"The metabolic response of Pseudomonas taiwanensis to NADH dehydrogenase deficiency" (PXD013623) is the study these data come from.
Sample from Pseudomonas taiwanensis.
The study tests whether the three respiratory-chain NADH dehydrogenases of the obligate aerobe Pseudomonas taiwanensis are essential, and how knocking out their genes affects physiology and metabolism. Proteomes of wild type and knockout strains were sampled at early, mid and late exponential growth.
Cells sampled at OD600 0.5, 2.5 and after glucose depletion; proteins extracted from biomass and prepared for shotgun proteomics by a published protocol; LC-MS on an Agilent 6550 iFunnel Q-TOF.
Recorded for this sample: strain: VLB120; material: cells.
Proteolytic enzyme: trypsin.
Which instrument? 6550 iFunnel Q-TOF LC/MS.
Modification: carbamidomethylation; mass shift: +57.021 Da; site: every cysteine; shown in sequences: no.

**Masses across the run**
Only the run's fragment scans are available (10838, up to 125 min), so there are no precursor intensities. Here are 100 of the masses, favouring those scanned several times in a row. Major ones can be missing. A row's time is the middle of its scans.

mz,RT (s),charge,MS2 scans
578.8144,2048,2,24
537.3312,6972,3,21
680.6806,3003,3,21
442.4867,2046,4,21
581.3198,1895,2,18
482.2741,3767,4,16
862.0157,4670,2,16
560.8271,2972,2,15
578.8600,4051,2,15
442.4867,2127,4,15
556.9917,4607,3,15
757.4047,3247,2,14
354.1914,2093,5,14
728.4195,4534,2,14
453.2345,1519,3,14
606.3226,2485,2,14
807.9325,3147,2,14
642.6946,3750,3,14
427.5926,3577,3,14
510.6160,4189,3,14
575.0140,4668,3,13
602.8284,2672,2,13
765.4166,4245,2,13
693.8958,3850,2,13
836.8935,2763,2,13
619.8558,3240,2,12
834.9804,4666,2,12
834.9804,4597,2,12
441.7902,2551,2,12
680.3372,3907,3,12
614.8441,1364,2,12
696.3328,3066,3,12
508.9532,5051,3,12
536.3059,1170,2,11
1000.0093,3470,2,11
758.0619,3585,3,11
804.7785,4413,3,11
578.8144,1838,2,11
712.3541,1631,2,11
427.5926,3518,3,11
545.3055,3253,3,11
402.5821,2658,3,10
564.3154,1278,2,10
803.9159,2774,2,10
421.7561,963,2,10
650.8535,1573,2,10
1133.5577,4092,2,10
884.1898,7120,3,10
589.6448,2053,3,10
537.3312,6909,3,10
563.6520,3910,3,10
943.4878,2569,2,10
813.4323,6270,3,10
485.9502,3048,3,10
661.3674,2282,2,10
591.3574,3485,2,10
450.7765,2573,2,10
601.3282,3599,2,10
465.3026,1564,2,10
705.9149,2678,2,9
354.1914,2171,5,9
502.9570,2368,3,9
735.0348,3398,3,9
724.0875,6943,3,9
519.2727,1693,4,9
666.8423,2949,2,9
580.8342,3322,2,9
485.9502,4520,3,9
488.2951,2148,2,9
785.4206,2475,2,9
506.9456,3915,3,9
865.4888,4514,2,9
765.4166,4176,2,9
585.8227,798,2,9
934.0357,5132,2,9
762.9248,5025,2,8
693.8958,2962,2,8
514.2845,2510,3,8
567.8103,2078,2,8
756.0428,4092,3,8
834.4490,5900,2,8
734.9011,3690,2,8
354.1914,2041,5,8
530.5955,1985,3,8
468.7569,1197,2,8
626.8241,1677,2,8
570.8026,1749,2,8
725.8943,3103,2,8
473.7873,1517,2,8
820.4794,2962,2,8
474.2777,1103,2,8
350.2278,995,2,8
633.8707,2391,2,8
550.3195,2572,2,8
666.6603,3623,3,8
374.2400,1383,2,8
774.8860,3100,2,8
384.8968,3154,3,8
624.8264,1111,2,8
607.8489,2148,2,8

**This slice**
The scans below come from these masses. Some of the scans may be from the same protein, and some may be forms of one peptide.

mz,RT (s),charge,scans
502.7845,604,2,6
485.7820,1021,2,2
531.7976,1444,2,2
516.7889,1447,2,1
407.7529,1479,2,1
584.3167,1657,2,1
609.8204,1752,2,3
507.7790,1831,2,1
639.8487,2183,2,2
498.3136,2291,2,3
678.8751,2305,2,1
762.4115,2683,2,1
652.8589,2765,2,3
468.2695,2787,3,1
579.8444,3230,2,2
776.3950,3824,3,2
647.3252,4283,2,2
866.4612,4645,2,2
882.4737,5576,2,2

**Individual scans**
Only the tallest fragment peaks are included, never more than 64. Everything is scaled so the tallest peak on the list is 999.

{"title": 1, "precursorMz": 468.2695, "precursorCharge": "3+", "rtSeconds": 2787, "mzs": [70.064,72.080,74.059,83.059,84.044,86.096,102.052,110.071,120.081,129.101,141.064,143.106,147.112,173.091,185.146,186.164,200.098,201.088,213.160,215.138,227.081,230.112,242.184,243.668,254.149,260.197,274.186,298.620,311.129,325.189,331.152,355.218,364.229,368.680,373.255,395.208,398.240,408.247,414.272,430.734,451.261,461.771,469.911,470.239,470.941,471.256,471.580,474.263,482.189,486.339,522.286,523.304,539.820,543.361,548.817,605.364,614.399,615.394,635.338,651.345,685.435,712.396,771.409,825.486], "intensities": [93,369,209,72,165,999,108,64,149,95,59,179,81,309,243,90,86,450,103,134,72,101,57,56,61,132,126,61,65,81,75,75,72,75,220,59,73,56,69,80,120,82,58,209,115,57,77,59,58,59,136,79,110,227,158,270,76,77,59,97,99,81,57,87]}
Top hit: VLTQFEAAGLVVR
Reliability: very strong
Fragment annotation: {"immonium L/I": 86.096, "immonium V": 72.080, "y5": 543.361, "y3": 373.255, "immonium T": 74.059, "immonium E-H2O": 84.044, "immonium F": 120.081, "y2": 274.186, "b2": 213.160, "y7": 685.435, "y6": 614.399, "y4": 486.339, "b7-H2O": 771.409}

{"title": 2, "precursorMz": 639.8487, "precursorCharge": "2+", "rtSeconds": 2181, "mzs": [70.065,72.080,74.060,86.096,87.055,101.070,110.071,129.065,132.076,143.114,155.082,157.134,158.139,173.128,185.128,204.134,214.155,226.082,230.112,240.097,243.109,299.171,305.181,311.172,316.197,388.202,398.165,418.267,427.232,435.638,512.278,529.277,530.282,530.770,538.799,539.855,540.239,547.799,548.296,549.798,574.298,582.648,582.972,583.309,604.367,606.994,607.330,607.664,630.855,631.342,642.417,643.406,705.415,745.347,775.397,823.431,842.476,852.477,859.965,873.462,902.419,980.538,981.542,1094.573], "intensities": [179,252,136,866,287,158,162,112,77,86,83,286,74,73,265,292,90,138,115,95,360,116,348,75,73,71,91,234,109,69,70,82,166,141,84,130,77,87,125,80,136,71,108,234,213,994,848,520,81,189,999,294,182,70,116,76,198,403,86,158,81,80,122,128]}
Top hit: LANQFTSVLTGK
Reliability: very strong
Fragment annotation: {"immonium L/I": 86.096, "y8": 852.477, "y3": 305.181, "y2": 204.134, "immonium N": 87.055, "a2": 157.134, "b2": 185.128, "immonium V": 72.080, "y4": 418.267, "y11^2": 583.309, "y6": 604.367, "precursor-NH3^2": 631.342, "y7": 705.415, "immonium Q": 101.070, "immonium T": 74.060, "b5": 574.298, "y10": 1094.573, "b3": 299.171, "b4": 427.232, "y10^2": 547.799, "y10-H2O^2": 538.799, "precursor-H2O^2": 630.855, "y9": 980.538, "a2 isotope": 158.139, "b7-NH3": 745.347}

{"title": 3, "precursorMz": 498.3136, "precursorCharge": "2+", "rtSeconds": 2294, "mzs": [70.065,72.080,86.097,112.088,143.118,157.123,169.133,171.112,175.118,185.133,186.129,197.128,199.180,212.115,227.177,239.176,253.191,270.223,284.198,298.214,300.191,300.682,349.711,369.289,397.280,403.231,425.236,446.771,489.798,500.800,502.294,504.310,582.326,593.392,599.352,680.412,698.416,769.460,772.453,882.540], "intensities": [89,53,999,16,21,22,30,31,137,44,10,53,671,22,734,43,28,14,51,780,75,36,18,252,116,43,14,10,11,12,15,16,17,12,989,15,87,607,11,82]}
Top hit: LLAEALPIR
Reliability: very weak
Fragment annotation: {"immonium L/I": 86.097, "b3": 298.214, "b2": 227.177, "a2": 199.180, "y7": 769.460, "y1": 175.118, "immonium P": 70.065, "y6": 698.416, "y8": 882.540, "y6^2": 349.711, "immonium R-NH3": 112.088, "y6-H2O": 680.412, "precursor-NH3^2": 489.798}

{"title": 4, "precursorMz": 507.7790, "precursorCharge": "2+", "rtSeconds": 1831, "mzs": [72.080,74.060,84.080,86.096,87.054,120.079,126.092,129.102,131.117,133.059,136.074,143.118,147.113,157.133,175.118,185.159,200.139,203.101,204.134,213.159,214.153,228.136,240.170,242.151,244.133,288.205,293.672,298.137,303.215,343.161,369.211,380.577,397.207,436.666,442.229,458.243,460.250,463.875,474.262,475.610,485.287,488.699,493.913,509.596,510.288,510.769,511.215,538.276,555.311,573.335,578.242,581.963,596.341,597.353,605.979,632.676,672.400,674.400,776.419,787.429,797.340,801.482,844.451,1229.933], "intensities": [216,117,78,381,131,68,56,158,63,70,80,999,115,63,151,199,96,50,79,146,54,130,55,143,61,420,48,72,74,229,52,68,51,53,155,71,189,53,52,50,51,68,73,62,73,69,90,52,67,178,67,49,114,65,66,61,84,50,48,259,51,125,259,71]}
Top hit: LNDVLGDLR
Reliability: very strong
Fragment annotation: {"y2": 288.205, "immonium L/I": 86.096, "y7": 787.429, "b3": 343.161, "immonium V": 72.080, "y4": 460.250, "y5": 573.335, "b4": 442.229, "y1": 175.118, "immonium N": 87.054, "b2": 228.136, "a2": 200.139, "y6": 672.400, "b5": 555.311}

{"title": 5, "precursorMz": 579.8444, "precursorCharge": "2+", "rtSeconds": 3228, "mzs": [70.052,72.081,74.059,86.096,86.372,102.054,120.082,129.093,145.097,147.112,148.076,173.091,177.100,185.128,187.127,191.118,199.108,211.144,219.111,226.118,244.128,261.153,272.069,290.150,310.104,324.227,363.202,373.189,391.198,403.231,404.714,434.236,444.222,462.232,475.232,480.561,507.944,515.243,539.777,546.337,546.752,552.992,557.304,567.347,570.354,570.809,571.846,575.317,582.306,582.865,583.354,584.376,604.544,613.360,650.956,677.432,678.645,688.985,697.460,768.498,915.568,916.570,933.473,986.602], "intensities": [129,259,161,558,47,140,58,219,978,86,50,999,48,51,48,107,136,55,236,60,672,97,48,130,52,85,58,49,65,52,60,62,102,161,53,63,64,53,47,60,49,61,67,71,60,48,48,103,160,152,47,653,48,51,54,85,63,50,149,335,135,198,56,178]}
Top hit: TAAFALPILNK
Reliability: very strong
Fragment annotation: {"b2": 173.091, "a2": 145.097, "b3": 244.128, "y5": 584.376, "immonium L/I": 86.096, "y7": 768.498, "int AF": 219.111, "y9": 986.602, "b5": 462.232, "a1": 74.059, "y6": 697.460, "y8": 915.568, "int AAF": 290.150, "int AF-CO": 191.118, "b6": 575.317, "b5-H2O": 444.222, "y2": 261.153, "y1": 147.112, "int LPI": 324.227, "y5-NH3": 567.347, "b6-H2O": 557.304, "b4": 391.198, "a5": 434.236, "b3-H2O": 226.118, "immonium F": 120.082, "a4": 363.202, "int LP": 211.144, "int AFAL": 403.231, "int AL": 185.128, "b4-H2O": 373.189}

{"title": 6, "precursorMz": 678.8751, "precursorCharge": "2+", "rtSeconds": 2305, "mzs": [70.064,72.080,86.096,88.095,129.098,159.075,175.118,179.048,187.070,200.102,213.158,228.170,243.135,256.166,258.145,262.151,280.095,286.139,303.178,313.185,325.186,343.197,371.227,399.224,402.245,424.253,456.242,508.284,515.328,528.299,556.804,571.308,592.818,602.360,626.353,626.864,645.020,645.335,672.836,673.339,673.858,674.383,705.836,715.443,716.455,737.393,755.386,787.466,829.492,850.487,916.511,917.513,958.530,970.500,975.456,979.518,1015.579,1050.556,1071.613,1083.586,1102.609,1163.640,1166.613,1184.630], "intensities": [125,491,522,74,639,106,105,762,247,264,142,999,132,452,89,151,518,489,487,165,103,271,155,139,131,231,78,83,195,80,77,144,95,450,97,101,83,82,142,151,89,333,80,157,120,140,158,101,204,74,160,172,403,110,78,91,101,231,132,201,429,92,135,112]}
Top hit: GEVIENLSLVGAR
Reliability: very strong
Fragment annotation: {"immonium L/I": 86.096, "immonium V": 72.080, "b3": 286.139, "y3": 303.178, "y6": 602.360, "y9": 958.530, "b2": 187.070, "y8": 829.492, "y5": 515.328, "b7": 755.386, "y7": 715.443, "a4": 371.227, "b4": 399.224, "y10": 1071.613, "y4": 402.245, "a2": 159.075, "y1": 175.118, "a3": 258.145, "int VIEN": 456.242}

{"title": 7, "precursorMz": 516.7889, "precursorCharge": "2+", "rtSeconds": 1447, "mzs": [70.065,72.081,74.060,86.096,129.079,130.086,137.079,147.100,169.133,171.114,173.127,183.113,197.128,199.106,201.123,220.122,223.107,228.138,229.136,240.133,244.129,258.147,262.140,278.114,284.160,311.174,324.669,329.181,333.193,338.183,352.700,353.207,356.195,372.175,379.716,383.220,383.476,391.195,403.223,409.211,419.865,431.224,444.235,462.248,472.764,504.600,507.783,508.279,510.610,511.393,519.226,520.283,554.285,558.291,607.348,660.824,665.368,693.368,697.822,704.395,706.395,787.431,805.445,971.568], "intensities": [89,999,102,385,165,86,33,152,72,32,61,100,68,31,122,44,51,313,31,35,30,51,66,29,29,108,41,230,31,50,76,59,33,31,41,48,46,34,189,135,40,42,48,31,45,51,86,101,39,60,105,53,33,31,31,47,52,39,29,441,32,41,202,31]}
Top hit: AGVTPVVFDK
Reliability: very strong
Fragment annotation: {"immonium V": 72.081, "y6": 704.395, "b3": 228.138, "b4": 329.181, "y7": 805.445, "y7^2": 403.223, "y3": 409.211, "int VT": 201.123, "b4-H2O": 311.174, "immonium T": 74.060, "y4": 508.279, "int VT-H2O": 183.113, "immonium P": 70.065, "y1-NH3": 130.086, "precursor-H2O^2": 507.783, "y6^2": 352.700, "int PV-CO": 169.133, "int PV": 197.128, "y2": 262.140, "int VT-CO": 173.127, "int GVT": 258.147, "y9-NH3^2": 472.764, "y7-H2O": 787.431, "int GVT-H2O": 240.133, "y3-H2O": 391.195, "int TP-CO": 171.114, "int PVVFD": 558.291, "y5": 607.348, "int TP": 199.106, "y2-H2O": 244.129}

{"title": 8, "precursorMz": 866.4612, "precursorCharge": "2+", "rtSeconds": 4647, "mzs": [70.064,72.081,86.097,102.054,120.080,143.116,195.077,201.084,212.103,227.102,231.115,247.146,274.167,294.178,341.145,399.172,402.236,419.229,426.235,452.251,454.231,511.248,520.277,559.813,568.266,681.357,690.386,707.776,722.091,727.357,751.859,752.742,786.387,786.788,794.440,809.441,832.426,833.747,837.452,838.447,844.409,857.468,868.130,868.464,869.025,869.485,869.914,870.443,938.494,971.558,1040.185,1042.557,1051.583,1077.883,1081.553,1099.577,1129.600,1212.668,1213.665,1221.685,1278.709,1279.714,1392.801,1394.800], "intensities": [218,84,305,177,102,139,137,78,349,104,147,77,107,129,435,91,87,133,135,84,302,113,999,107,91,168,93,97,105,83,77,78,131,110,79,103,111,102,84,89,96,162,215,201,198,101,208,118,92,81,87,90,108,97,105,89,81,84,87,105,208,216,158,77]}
Top hit: NPEIGGLLTFGIPEFK
Reliability: very strong
Fragment annotation: {"y4": 520.277, "b3": 341.145, "b2": 212.103, "immonium L/I": 86.097, "b4": 454.231, "immonium P": 70.064, "y12 isotope": 1279.714, "y12": 1278.709, "immonium E": 102.054, "b7": 681.357, "precursor-H2O^2": 857.468, "b2-NH3": 195.077, "a4": 426.235, "int LTFG": 419.229, "y2": 294.178, "b5": 511.248, "y9": 1051.583, "b11-H2O": 1081.553, "y11": 1221.685, "int PE": 227.102, "y15^2": 809.441, "immonium F": 120.080, "y6": 690.386, "y8": 938.494, "b6": 568.266, "b10": 1042.557, "b11": 1099.577, "b12 isotope": 1213.665, "b12": 1212.668, "y7": 837.452, "b8": 794.440}

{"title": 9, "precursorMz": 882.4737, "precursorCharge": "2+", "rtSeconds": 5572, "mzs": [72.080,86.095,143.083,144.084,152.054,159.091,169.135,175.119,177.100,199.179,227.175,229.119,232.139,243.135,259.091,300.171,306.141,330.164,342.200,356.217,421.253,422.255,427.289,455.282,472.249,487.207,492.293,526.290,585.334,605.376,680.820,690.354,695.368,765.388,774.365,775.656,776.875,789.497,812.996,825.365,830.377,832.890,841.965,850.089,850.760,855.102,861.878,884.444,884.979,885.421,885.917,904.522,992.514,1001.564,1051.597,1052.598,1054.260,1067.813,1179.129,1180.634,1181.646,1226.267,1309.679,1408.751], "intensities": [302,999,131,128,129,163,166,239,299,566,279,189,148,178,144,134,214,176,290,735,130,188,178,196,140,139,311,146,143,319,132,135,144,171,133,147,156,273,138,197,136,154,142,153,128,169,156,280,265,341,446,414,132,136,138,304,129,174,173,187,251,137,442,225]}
Top hit: LLEVEEFDALIAFVR
Reliability: very strong
Fragment annotation: {"immonium L/I": 86.095, "b3": 356.217, "a2": 199.179, "y11": 1309.679, "y8": 904.522, "y5": 605.376, "y4": 492.293, "immonium V": 72.080, "int LEV": 342.200, "b2": 227.175, "y7": 789.497, "y10 isotope": 1181.646, "y1": 175.119, "y12": 1408.751, "b4": 455.282, "int EV": 229.119, "y10": 1180.634, "a4": 427.289, "int LE": 243.135, "int EE": 259.091, "y9": 1051.597, "y3": 421.253}

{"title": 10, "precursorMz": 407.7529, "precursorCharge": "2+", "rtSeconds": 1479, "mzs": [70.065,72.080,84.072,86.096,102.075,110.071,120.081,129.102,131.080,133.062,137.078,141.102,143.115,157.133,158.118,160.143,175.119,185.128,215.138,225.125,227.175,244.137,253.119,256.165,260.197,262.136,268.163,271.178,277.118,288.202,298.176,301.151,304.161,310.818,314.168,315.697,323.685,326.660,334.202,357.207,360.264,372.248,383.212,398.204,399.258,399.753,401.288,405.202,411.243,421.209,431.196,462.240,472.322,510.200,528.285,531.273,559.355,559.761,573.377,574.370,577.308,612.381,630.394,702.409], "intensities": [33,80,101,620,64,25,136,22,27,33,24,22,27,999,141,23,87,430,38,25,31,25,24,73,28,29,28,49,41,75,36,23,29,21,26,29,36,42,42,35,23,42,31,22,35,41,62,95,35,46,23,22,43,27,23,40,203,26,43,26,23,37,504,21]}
Top hit: ALASALLR
Reliability: strong
Fragment annotation: {"a2": 157.133, "immonium L/I": 86.096, "y6": 630.394, "b2": 185.128, "y5": 559.355, "y1": 175.119, "y2": 288.202, "b3": 256.165, "y3": 401.288, "y2-NH3": 271.178, "y4": 472.322, "y7^2": 372.248, "y6-H2O": 612.381, "int LL": 227.175, "y6^2": 315.697}

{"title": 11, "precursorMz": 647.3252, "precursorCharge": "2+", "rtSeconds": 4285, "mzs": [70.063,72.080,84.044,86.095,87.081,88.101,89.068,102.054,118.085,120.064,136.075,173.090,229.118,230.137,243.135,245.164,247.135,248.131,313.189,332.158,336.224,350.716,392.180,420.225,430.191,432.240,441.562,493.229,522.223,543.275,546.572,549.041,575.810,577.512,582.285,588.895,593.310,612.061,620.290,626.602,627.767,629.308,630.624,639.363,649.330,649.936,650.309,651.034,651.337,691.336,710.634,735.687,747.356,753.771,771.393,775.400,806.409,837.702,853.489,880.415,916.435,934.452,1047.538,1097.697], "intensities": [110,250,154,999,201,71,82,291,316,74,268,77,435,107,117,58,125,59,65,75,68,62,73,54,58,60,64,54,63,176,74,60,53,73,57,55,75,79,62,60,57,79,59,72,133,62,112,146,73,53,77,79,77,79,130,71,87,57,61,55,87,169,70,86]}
Top hit: TAAEGILDYLEV
Reliability: very strong
Fragment annotation: {"immonium L/I": 86.095, "y2-H2O": 229.118, "y1": 118.085, "immonium E": 102.054, "immonium Y": 136.075, "immonium V": 72.080, "b6": 543.275, "b9": 934.452, "immonium E-H2O": 84.044, "b8": 771.393, "int LE": 243.135, "b9-H2O": 916.435, "b2": 173.090, "int LDY": 392.180, "b10": 1047.538, "y5-H2O": 620.290, "b5": 430.191}

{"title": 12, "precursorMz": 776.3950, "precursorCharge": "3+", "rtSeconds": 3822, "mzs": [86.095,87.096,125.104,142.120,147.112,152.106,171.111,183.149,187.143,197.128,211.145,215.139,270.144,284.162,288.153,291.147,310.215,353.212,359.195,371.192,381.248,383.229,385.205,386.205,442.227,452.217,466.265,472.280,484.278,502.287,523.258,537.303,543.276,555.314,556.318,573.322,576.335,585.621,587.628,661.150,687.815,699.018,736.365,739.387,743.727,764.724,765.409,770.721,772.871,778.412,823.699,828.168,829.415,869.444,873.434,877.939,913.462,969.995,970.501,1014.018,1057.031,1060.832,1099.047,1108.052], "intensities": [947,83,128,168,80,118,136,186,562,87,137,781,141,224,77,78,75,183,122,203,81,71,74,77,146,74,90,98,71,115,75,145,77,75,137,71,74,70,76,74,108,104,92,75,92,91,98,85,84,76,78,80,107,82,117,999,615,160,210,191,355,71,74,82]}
Top hit: LTSSLAPLVAEAEATHGELFDR
Reliability: strong
Fragment annotation: {"y16^2": 877.939, "immonium L/I": 86.095, "b2": 215.139, "y17^2": 913.462, "a2": 187.143, "y20^2": 1057.031, "b3-H2O": 284.162, "y18^2 isotope": 970.501, "b4-H2O": 371.192, "int PL-CO": 183.149, "y18^2": 969.995, "int SSL-H2O": 270.144, "int PL": 211.145, "int SSLA": 359.195, "y7": 873.434, "b5": 502.287, "y12^2": 687.815, "y15^2": 829.415, "y6": 736.365, "b2-H2O": 197.128, "precursor-NH3^3": 770.721, "y14^2": 772.871, "int APLV": 381.248, "int SSL": 288.153, "b6-H2O": 555.314, "y9^2": 523.258, "y21-NH3^2": 1099.047, "b6": 573.322, "b5-H2O": 484.278}

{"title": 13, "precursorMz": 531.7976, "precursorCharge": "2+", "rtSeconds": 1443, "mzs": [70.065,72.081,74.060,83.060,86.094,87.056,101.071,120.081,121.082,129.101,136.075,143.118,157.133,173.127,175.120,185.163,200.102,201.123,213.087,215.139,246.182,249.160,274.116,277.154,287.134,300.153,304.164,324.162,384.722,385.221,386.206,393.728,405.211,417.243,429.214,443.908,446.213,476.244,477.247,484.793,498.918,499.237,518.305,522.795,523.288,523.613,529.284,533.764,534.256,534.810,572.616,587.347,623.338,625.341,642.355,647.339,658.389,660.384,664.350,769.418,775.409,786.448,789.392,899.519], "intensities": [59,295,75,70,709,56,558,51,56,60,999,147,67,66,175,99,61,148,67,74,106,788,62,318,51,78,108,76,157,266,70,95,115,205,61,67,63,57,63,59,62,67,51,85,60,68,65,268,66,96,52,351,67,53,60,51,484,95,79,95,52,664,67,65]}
Top hit: YLQAGILER
Reliability: very strong
Fragment annotation: {"immonium Y": 136.075, "a2": 249.160, "immonium L/I": 86.094, "y7": 786.448, "immonium Q": 101.071, "y6": 658.389, "y5": 587.347, "b2": 277.154, "y7-NH3^2": 385.221, "y3": 417.243, "y1": 175.120, "y7-H2O^2": 384.722, "b3": 405.211, "y2": 304.164, "y7-NH3": 769.418, "y7^2": 393.728, "precursor-H2O^2": 522.795, "y8": 899.519, "int QA": 200.102, "precursor-NH3^2": 523.288, "b4": 476.244, "y2-NH3": 287.134}

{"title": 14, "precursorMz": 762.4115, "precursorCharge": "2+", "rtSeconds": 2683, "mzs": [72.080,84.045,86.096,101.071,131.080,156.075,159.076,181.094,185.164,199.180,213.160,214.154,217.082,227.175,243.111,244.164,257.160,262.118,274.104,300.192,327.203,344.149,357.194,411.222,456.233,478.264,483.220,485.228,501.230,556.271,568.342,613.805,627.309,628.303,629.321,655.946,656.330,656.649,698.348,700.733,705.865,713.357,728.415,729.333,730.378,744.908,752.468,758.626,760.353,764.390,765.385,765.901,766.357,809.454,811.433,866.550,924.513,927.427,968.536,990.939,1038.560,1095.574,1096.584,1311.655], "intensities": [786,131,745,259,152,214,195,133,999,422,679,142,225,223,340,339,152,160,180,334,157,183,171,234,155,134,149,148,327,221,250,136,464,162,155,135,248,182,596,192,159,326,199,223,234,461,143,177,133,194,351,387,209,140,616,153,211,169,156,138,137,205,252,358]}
Top hit: LVSEGNILAAAELSH
Reliability: strong
Fragment annotation: {"a2": 185.164, "immonium V": 72.080, "immonium L/I": 86.096, "b2": 213.160, "y8": 811.433, "y7": 698.348, "y6": 627.309, "int IL-CO": 199.180, "y13": 1311.655, "y2": 243.111, "b3": 300.192, "y11 isotope": 1096.584, "y13^2": 656.330, "b4-H2O": 411.222, "int SE": 217.082, "int IL": 227.175, "y5": 556.271, "y1": 156.075, "y9": 924.513, "y11": 1095.574, "int SEG": 274.104, "y14^2": 705.865, "int LAAA": 327.203, "b10": 968.536, "y4": 485.228, "y10": 1038.560, "immonium E-H2O": 84.045}

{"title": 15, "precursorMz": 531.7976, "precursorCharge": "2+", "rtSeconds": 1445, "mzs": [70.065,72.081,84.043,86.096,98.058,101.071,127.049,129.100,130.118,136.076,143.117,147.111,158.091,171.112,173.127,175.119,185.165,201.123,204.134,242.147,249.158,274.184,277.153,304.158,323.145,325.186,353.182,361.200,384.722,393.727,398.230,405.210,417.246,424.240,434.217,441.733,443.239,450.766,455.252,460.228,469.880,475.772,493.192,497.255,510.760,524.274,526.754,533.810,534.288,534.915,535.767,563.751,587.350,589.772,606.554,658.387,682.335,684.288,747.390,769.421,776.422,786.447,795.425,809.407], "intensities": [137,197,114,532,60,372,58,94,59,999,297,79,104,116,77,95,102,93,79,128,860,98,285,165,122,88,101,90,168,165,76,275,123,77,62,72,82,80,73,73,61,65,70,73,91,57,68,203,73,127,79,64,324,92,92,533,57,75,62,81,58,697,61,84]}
Same precursor as scan 13 and at about the same time. The peaks in common include scan 13's b3, y1, y2, y3, y5, y6, y7 and y7^2.
Top hit: YLQAGILER
Reliability: very strong
Fragment annotation: {"immonium Y": 136.076, "a2": 249.158, "y7": 786.447, "y6": 658.387, "immonium L/I": 86.096, "immonium Q": 101.071, "y5": 587.350, "int GI-CO": 143.117, "b2": 277.153, "b3": 405.210, "y7-H2O^2": 384.722, "y2": 304.158, "y7^2": 393.727, "y3": 417.246, "int GI": 171.112, "immonium E-H2O": 84.043, "y1-NH3": 158.091, "y1": 175.119, "y7-NH3": 769.421}

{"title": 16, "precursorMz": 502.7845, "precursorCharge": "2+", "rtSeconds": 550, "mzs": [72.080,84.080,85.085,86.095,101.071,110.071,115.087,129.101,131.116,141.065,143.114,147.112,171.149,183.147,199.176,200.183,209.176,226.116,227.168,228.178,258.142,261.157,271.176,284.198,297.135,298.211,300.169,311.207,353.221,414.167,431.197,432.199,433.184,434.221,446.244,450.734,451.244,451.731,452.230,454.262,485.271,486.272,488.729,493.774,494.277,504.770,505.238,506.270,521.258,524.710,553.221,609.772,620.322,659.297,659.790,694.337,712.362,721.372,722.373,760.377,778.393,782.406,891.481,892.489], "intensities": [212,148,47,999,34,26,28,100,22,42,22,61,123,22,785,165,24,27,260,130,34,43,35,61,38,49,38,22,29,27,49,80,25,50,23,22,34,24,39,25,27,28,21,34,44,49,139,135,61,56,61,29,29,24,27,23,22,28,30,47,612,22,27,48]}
Top hit: LIGTVSSAEK
Reliability: very strong
Fragment annotation: {"immonium L/I": 86.095, "y8": 778.393, "immonium V": 72.080, "immonium K-NH3": 84.080, "y1-H2O": 129.101, "y5": 521.258, "b3": 284.198, "y1": 147.112, "y4": 434.221, "y8-H2O": 760.377, "precursor-NH3^2": 494.277, "y2-H2O": 258.142, "precursor-H2O^2": 493.774, "y6": 620.322, "y7": 721.372, "y9": 891.481, "y9^2": 446.244}

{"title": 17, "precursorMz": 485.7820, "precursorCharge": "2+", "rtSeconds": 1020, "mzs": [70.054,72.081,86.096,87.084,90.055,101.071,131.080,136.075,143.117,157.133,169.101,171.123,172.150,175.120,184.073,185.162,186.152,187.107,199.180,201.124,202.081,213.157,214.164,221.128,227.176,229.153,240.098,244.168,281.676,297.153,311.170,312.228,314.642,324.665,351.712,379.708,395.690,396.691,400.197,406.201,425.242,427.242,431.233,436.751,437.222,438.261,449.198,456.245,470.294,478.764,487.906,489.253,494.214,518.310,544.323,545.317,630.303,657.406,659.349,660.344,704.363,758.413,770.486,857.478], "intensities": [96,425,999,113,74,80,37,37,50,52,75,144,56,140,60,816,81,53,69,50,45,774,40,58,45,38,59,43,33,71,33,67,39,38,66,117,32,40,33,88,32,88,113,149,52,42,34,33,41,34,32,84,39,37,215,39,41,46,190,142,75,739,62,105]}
Top hit: LVVDIQQR
Reliability: very strong
Fragment annotation: {"immonium L/I": 86.096, "a2": 185.162, "b2": 213.157, "y6": 758.413, "immonium V": 72.081, "y4": 544.323, "y5": 659.349, "y1": 175.120, "y6^2": 379.708, "y3": 431.233, "y7": 857.478, "immonium Q": 101.071, "b3": 312.228, "int VDIQ": 456.245}

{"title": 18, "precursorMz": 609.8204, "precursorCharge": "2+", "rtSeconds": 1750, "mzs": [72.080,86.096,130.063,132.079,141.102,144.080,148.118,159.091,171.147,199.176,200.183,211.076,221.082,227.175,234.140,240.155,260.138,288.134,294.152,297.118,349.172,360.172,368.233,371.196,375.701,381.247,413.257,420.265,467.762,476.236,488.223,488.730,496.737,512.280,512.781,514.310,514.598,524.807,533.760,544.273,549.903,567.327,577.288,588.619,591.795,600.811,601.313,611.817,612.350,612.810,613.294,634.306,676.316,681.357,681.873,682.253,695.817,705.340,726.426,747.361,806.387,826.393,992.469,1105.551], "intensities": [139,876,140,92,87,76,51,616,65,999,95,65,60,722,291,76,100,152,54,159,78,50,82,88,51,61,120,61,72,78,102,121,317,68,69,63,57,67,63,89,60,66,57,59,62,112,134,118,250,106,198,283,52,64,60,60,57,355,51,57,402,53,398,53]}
Top hit: LLWTAGEVDSK
Reliability: very strong
Fragment annotation: {"immonium L/I": 86.096, "b2": 227.175, "immonium W": 159.091, "y8": 806.387, "y9": 992.469, "y7": 705.340, "y9^2": 496.737, "y6": 634.306, "int WT": 288.134, "immonium V": 72.080, "precursor-NH3^2": 601.313, "b3": 413.257, "precursor-H2O^2": 600.811, "y9-NH3^2": 488.223, "int WT-CO": 260.138, "y10-H2O^2": 544.273, "y3": 349.172, "b5-H2O": 567.327, "b4": 514.310, "y5": 577.288, "y10": 1105.551}

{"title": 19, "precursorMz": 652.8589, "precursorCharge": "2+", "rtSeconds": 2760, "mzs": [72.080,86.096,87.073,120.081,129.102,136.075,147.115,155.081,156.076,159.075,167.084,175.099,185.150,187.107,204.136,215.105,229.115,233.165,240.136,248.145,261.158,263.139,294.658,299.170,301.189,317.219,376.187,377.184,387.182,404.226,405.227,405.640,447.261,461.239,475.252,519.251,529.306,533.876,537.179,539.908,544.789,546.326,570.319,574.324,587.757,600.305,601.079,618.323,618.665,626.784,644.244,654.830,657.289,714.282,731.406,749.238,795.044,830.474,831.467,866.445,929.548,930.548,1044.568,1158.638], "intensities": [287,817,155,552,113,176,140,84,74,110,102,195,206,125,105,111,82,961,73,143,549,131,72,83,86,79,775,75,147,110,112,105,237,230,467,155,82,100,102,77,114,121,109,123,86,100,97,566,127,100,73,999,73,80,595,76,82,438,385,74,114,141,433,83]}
Top hit: FIDVVIVDTAGR
Reliability: very strong
Fragment annotation: {"a2": 233.165, "immonium L/I": 86.096, "b3": 376.187, "y7": 731.406, "y6": 618.323, "immonium F": 120.081, "b2": 261.158, "b4": 475.252, "y8": 830.474, "y10": 1044.568, "immonium V": 72.080, "a4": 447.261, "y5": 519.251, "b5": 574.324, "a5": 546.326, "y9": 929.548, "y4": 404.226, "y11-H2O^2": 570.319, "y6-H2O": 600.305}

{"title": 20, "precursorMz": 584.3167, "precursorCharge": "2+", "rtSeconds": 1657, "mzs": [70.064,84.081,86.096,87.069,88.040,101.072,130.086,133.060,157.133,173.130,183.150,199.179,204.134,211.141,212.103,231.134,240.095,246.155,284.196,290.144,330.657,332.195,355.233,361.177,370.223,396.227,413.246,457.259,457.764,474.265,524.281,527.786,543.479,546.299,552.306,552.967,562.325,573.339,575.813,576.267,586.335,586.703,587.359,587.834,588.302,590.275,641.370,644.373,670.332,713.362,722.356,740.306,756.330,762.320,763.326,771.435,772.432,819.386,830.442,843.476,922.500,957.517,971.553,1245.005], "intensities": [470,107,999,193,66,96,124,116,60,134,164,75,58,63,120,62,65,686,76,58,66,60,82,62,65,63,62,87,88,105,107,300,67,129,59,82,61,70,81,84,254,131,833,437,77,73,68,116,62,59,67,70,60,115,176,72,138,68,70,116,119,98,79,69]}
Top hit: LPNAQAVLDAR
Reliability: strong
Fragment annotation: {"immonium L/I": 86.096, "y2": 246.155, "immonium P": 70.064, "y10^2": 527.786, "a2": 183.150, "y7": 772.432, "int PN": 212.103, "b9": 922.500, "y8": 843.476, "y6": 644.373, "b5": 524.281, "y4": 474.265, "y9": 957.517, "immonium Q": 101.072, "precursor-NH3^2": 575.813, "int AVL": 284.196, "y5": 573.339, "immonium D": 88.040, "b2": 211.141, "b4": 396.227, "y3": 361.177}

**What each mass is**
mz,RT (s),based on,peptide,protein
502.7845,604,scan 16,LIGTVSSAEK,NADPH:quinone reductase (A0ABR6V6K8)
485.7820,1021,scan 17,LVVDIQQR,NADPH:quinone reductase (A0ABR6V6K8)
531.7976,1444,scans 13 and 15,YLQAGILER,gdhA
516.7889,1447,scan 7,AGVTPVVFDK,FAD-dependent oxidoreductase (A0ABR6V2C8)
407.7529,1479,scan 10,ALASALLR,deaD
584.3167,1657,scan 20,LPNAQAVLDAR,deaD
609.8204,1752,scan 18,LLWTAGEVDSK,gdhA
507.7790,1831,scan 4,LNDVLGDLR,Methyl-accepting chemotaxis protein (A0ABR6V715)
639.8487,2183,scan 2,LANQFTSVLTGK,gdhA
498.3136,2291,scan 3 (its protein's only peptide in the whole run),LLAEALPIR (only a guess),"FecR domain-containing protein (A0A7L9GH80), if the peptide is right (rests on one peptide)"
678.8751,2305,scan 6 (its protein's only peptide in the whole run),GEVIENLSLVGAR,ggt (rests on one peptide)
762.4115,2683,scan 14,LVSEGNILAAAELSH,FAD-dependent oxidoreductase (A0ABR6V2C8)
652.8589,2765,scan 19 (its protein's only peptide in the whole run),FIDVVIVDTAGR,ffh (rests on one peptide)
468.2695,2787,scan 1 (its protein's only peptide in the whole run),VLTQFEAAGLVVR,fur (rests on one peptide)
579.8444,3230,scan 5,TAAFALPILNK,deaD
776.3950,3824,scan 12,LTSSLAPLVAEAEATHGELFDR,deaD
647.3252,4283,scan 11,TAAEGILDYLEV,FAD-dependent oxidoreductase (A0ABR6V2C8)
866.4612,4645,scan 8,NPEIGGLLTFGIPEFK,FAD-dependent oxidoreductase (A0ABR6V2C8)
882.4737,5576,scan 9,LLEVEEFDALIAFVR,deaD

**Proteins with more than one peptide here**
- Scans 2, 13, 15 and 18: 3 peptides of Glutamate dehydrogenase (gdhA, A0ABR6V7R5). These scans cover residues 43-51, 184-195 and 389-399 of its 446 residues.
- Scans 5, 9, 10, 12 and 20: 5 peptides of ATP-dependent RNA helicase DeaD (deaD, A0A7L9G967). These scans cover residues 57-67, 239-253, 373-383, 387-408 and 419-426 of its 559 residues.
- Scans 7, 8, 11 and 14: 4 peptides of FAD-dependent oxidoreductase (HU747_03105, A0ABR6V2C8). These scans cover residues 74-88, 171-196 and 461-472 of its 472 residues.
- Scans 16 and 17: 2 peptides of NADPH:quinone reductase (HU747_10670, A0ABR6V6K8). These scans cover residues 168-177 and 292-299 of its 325 residues.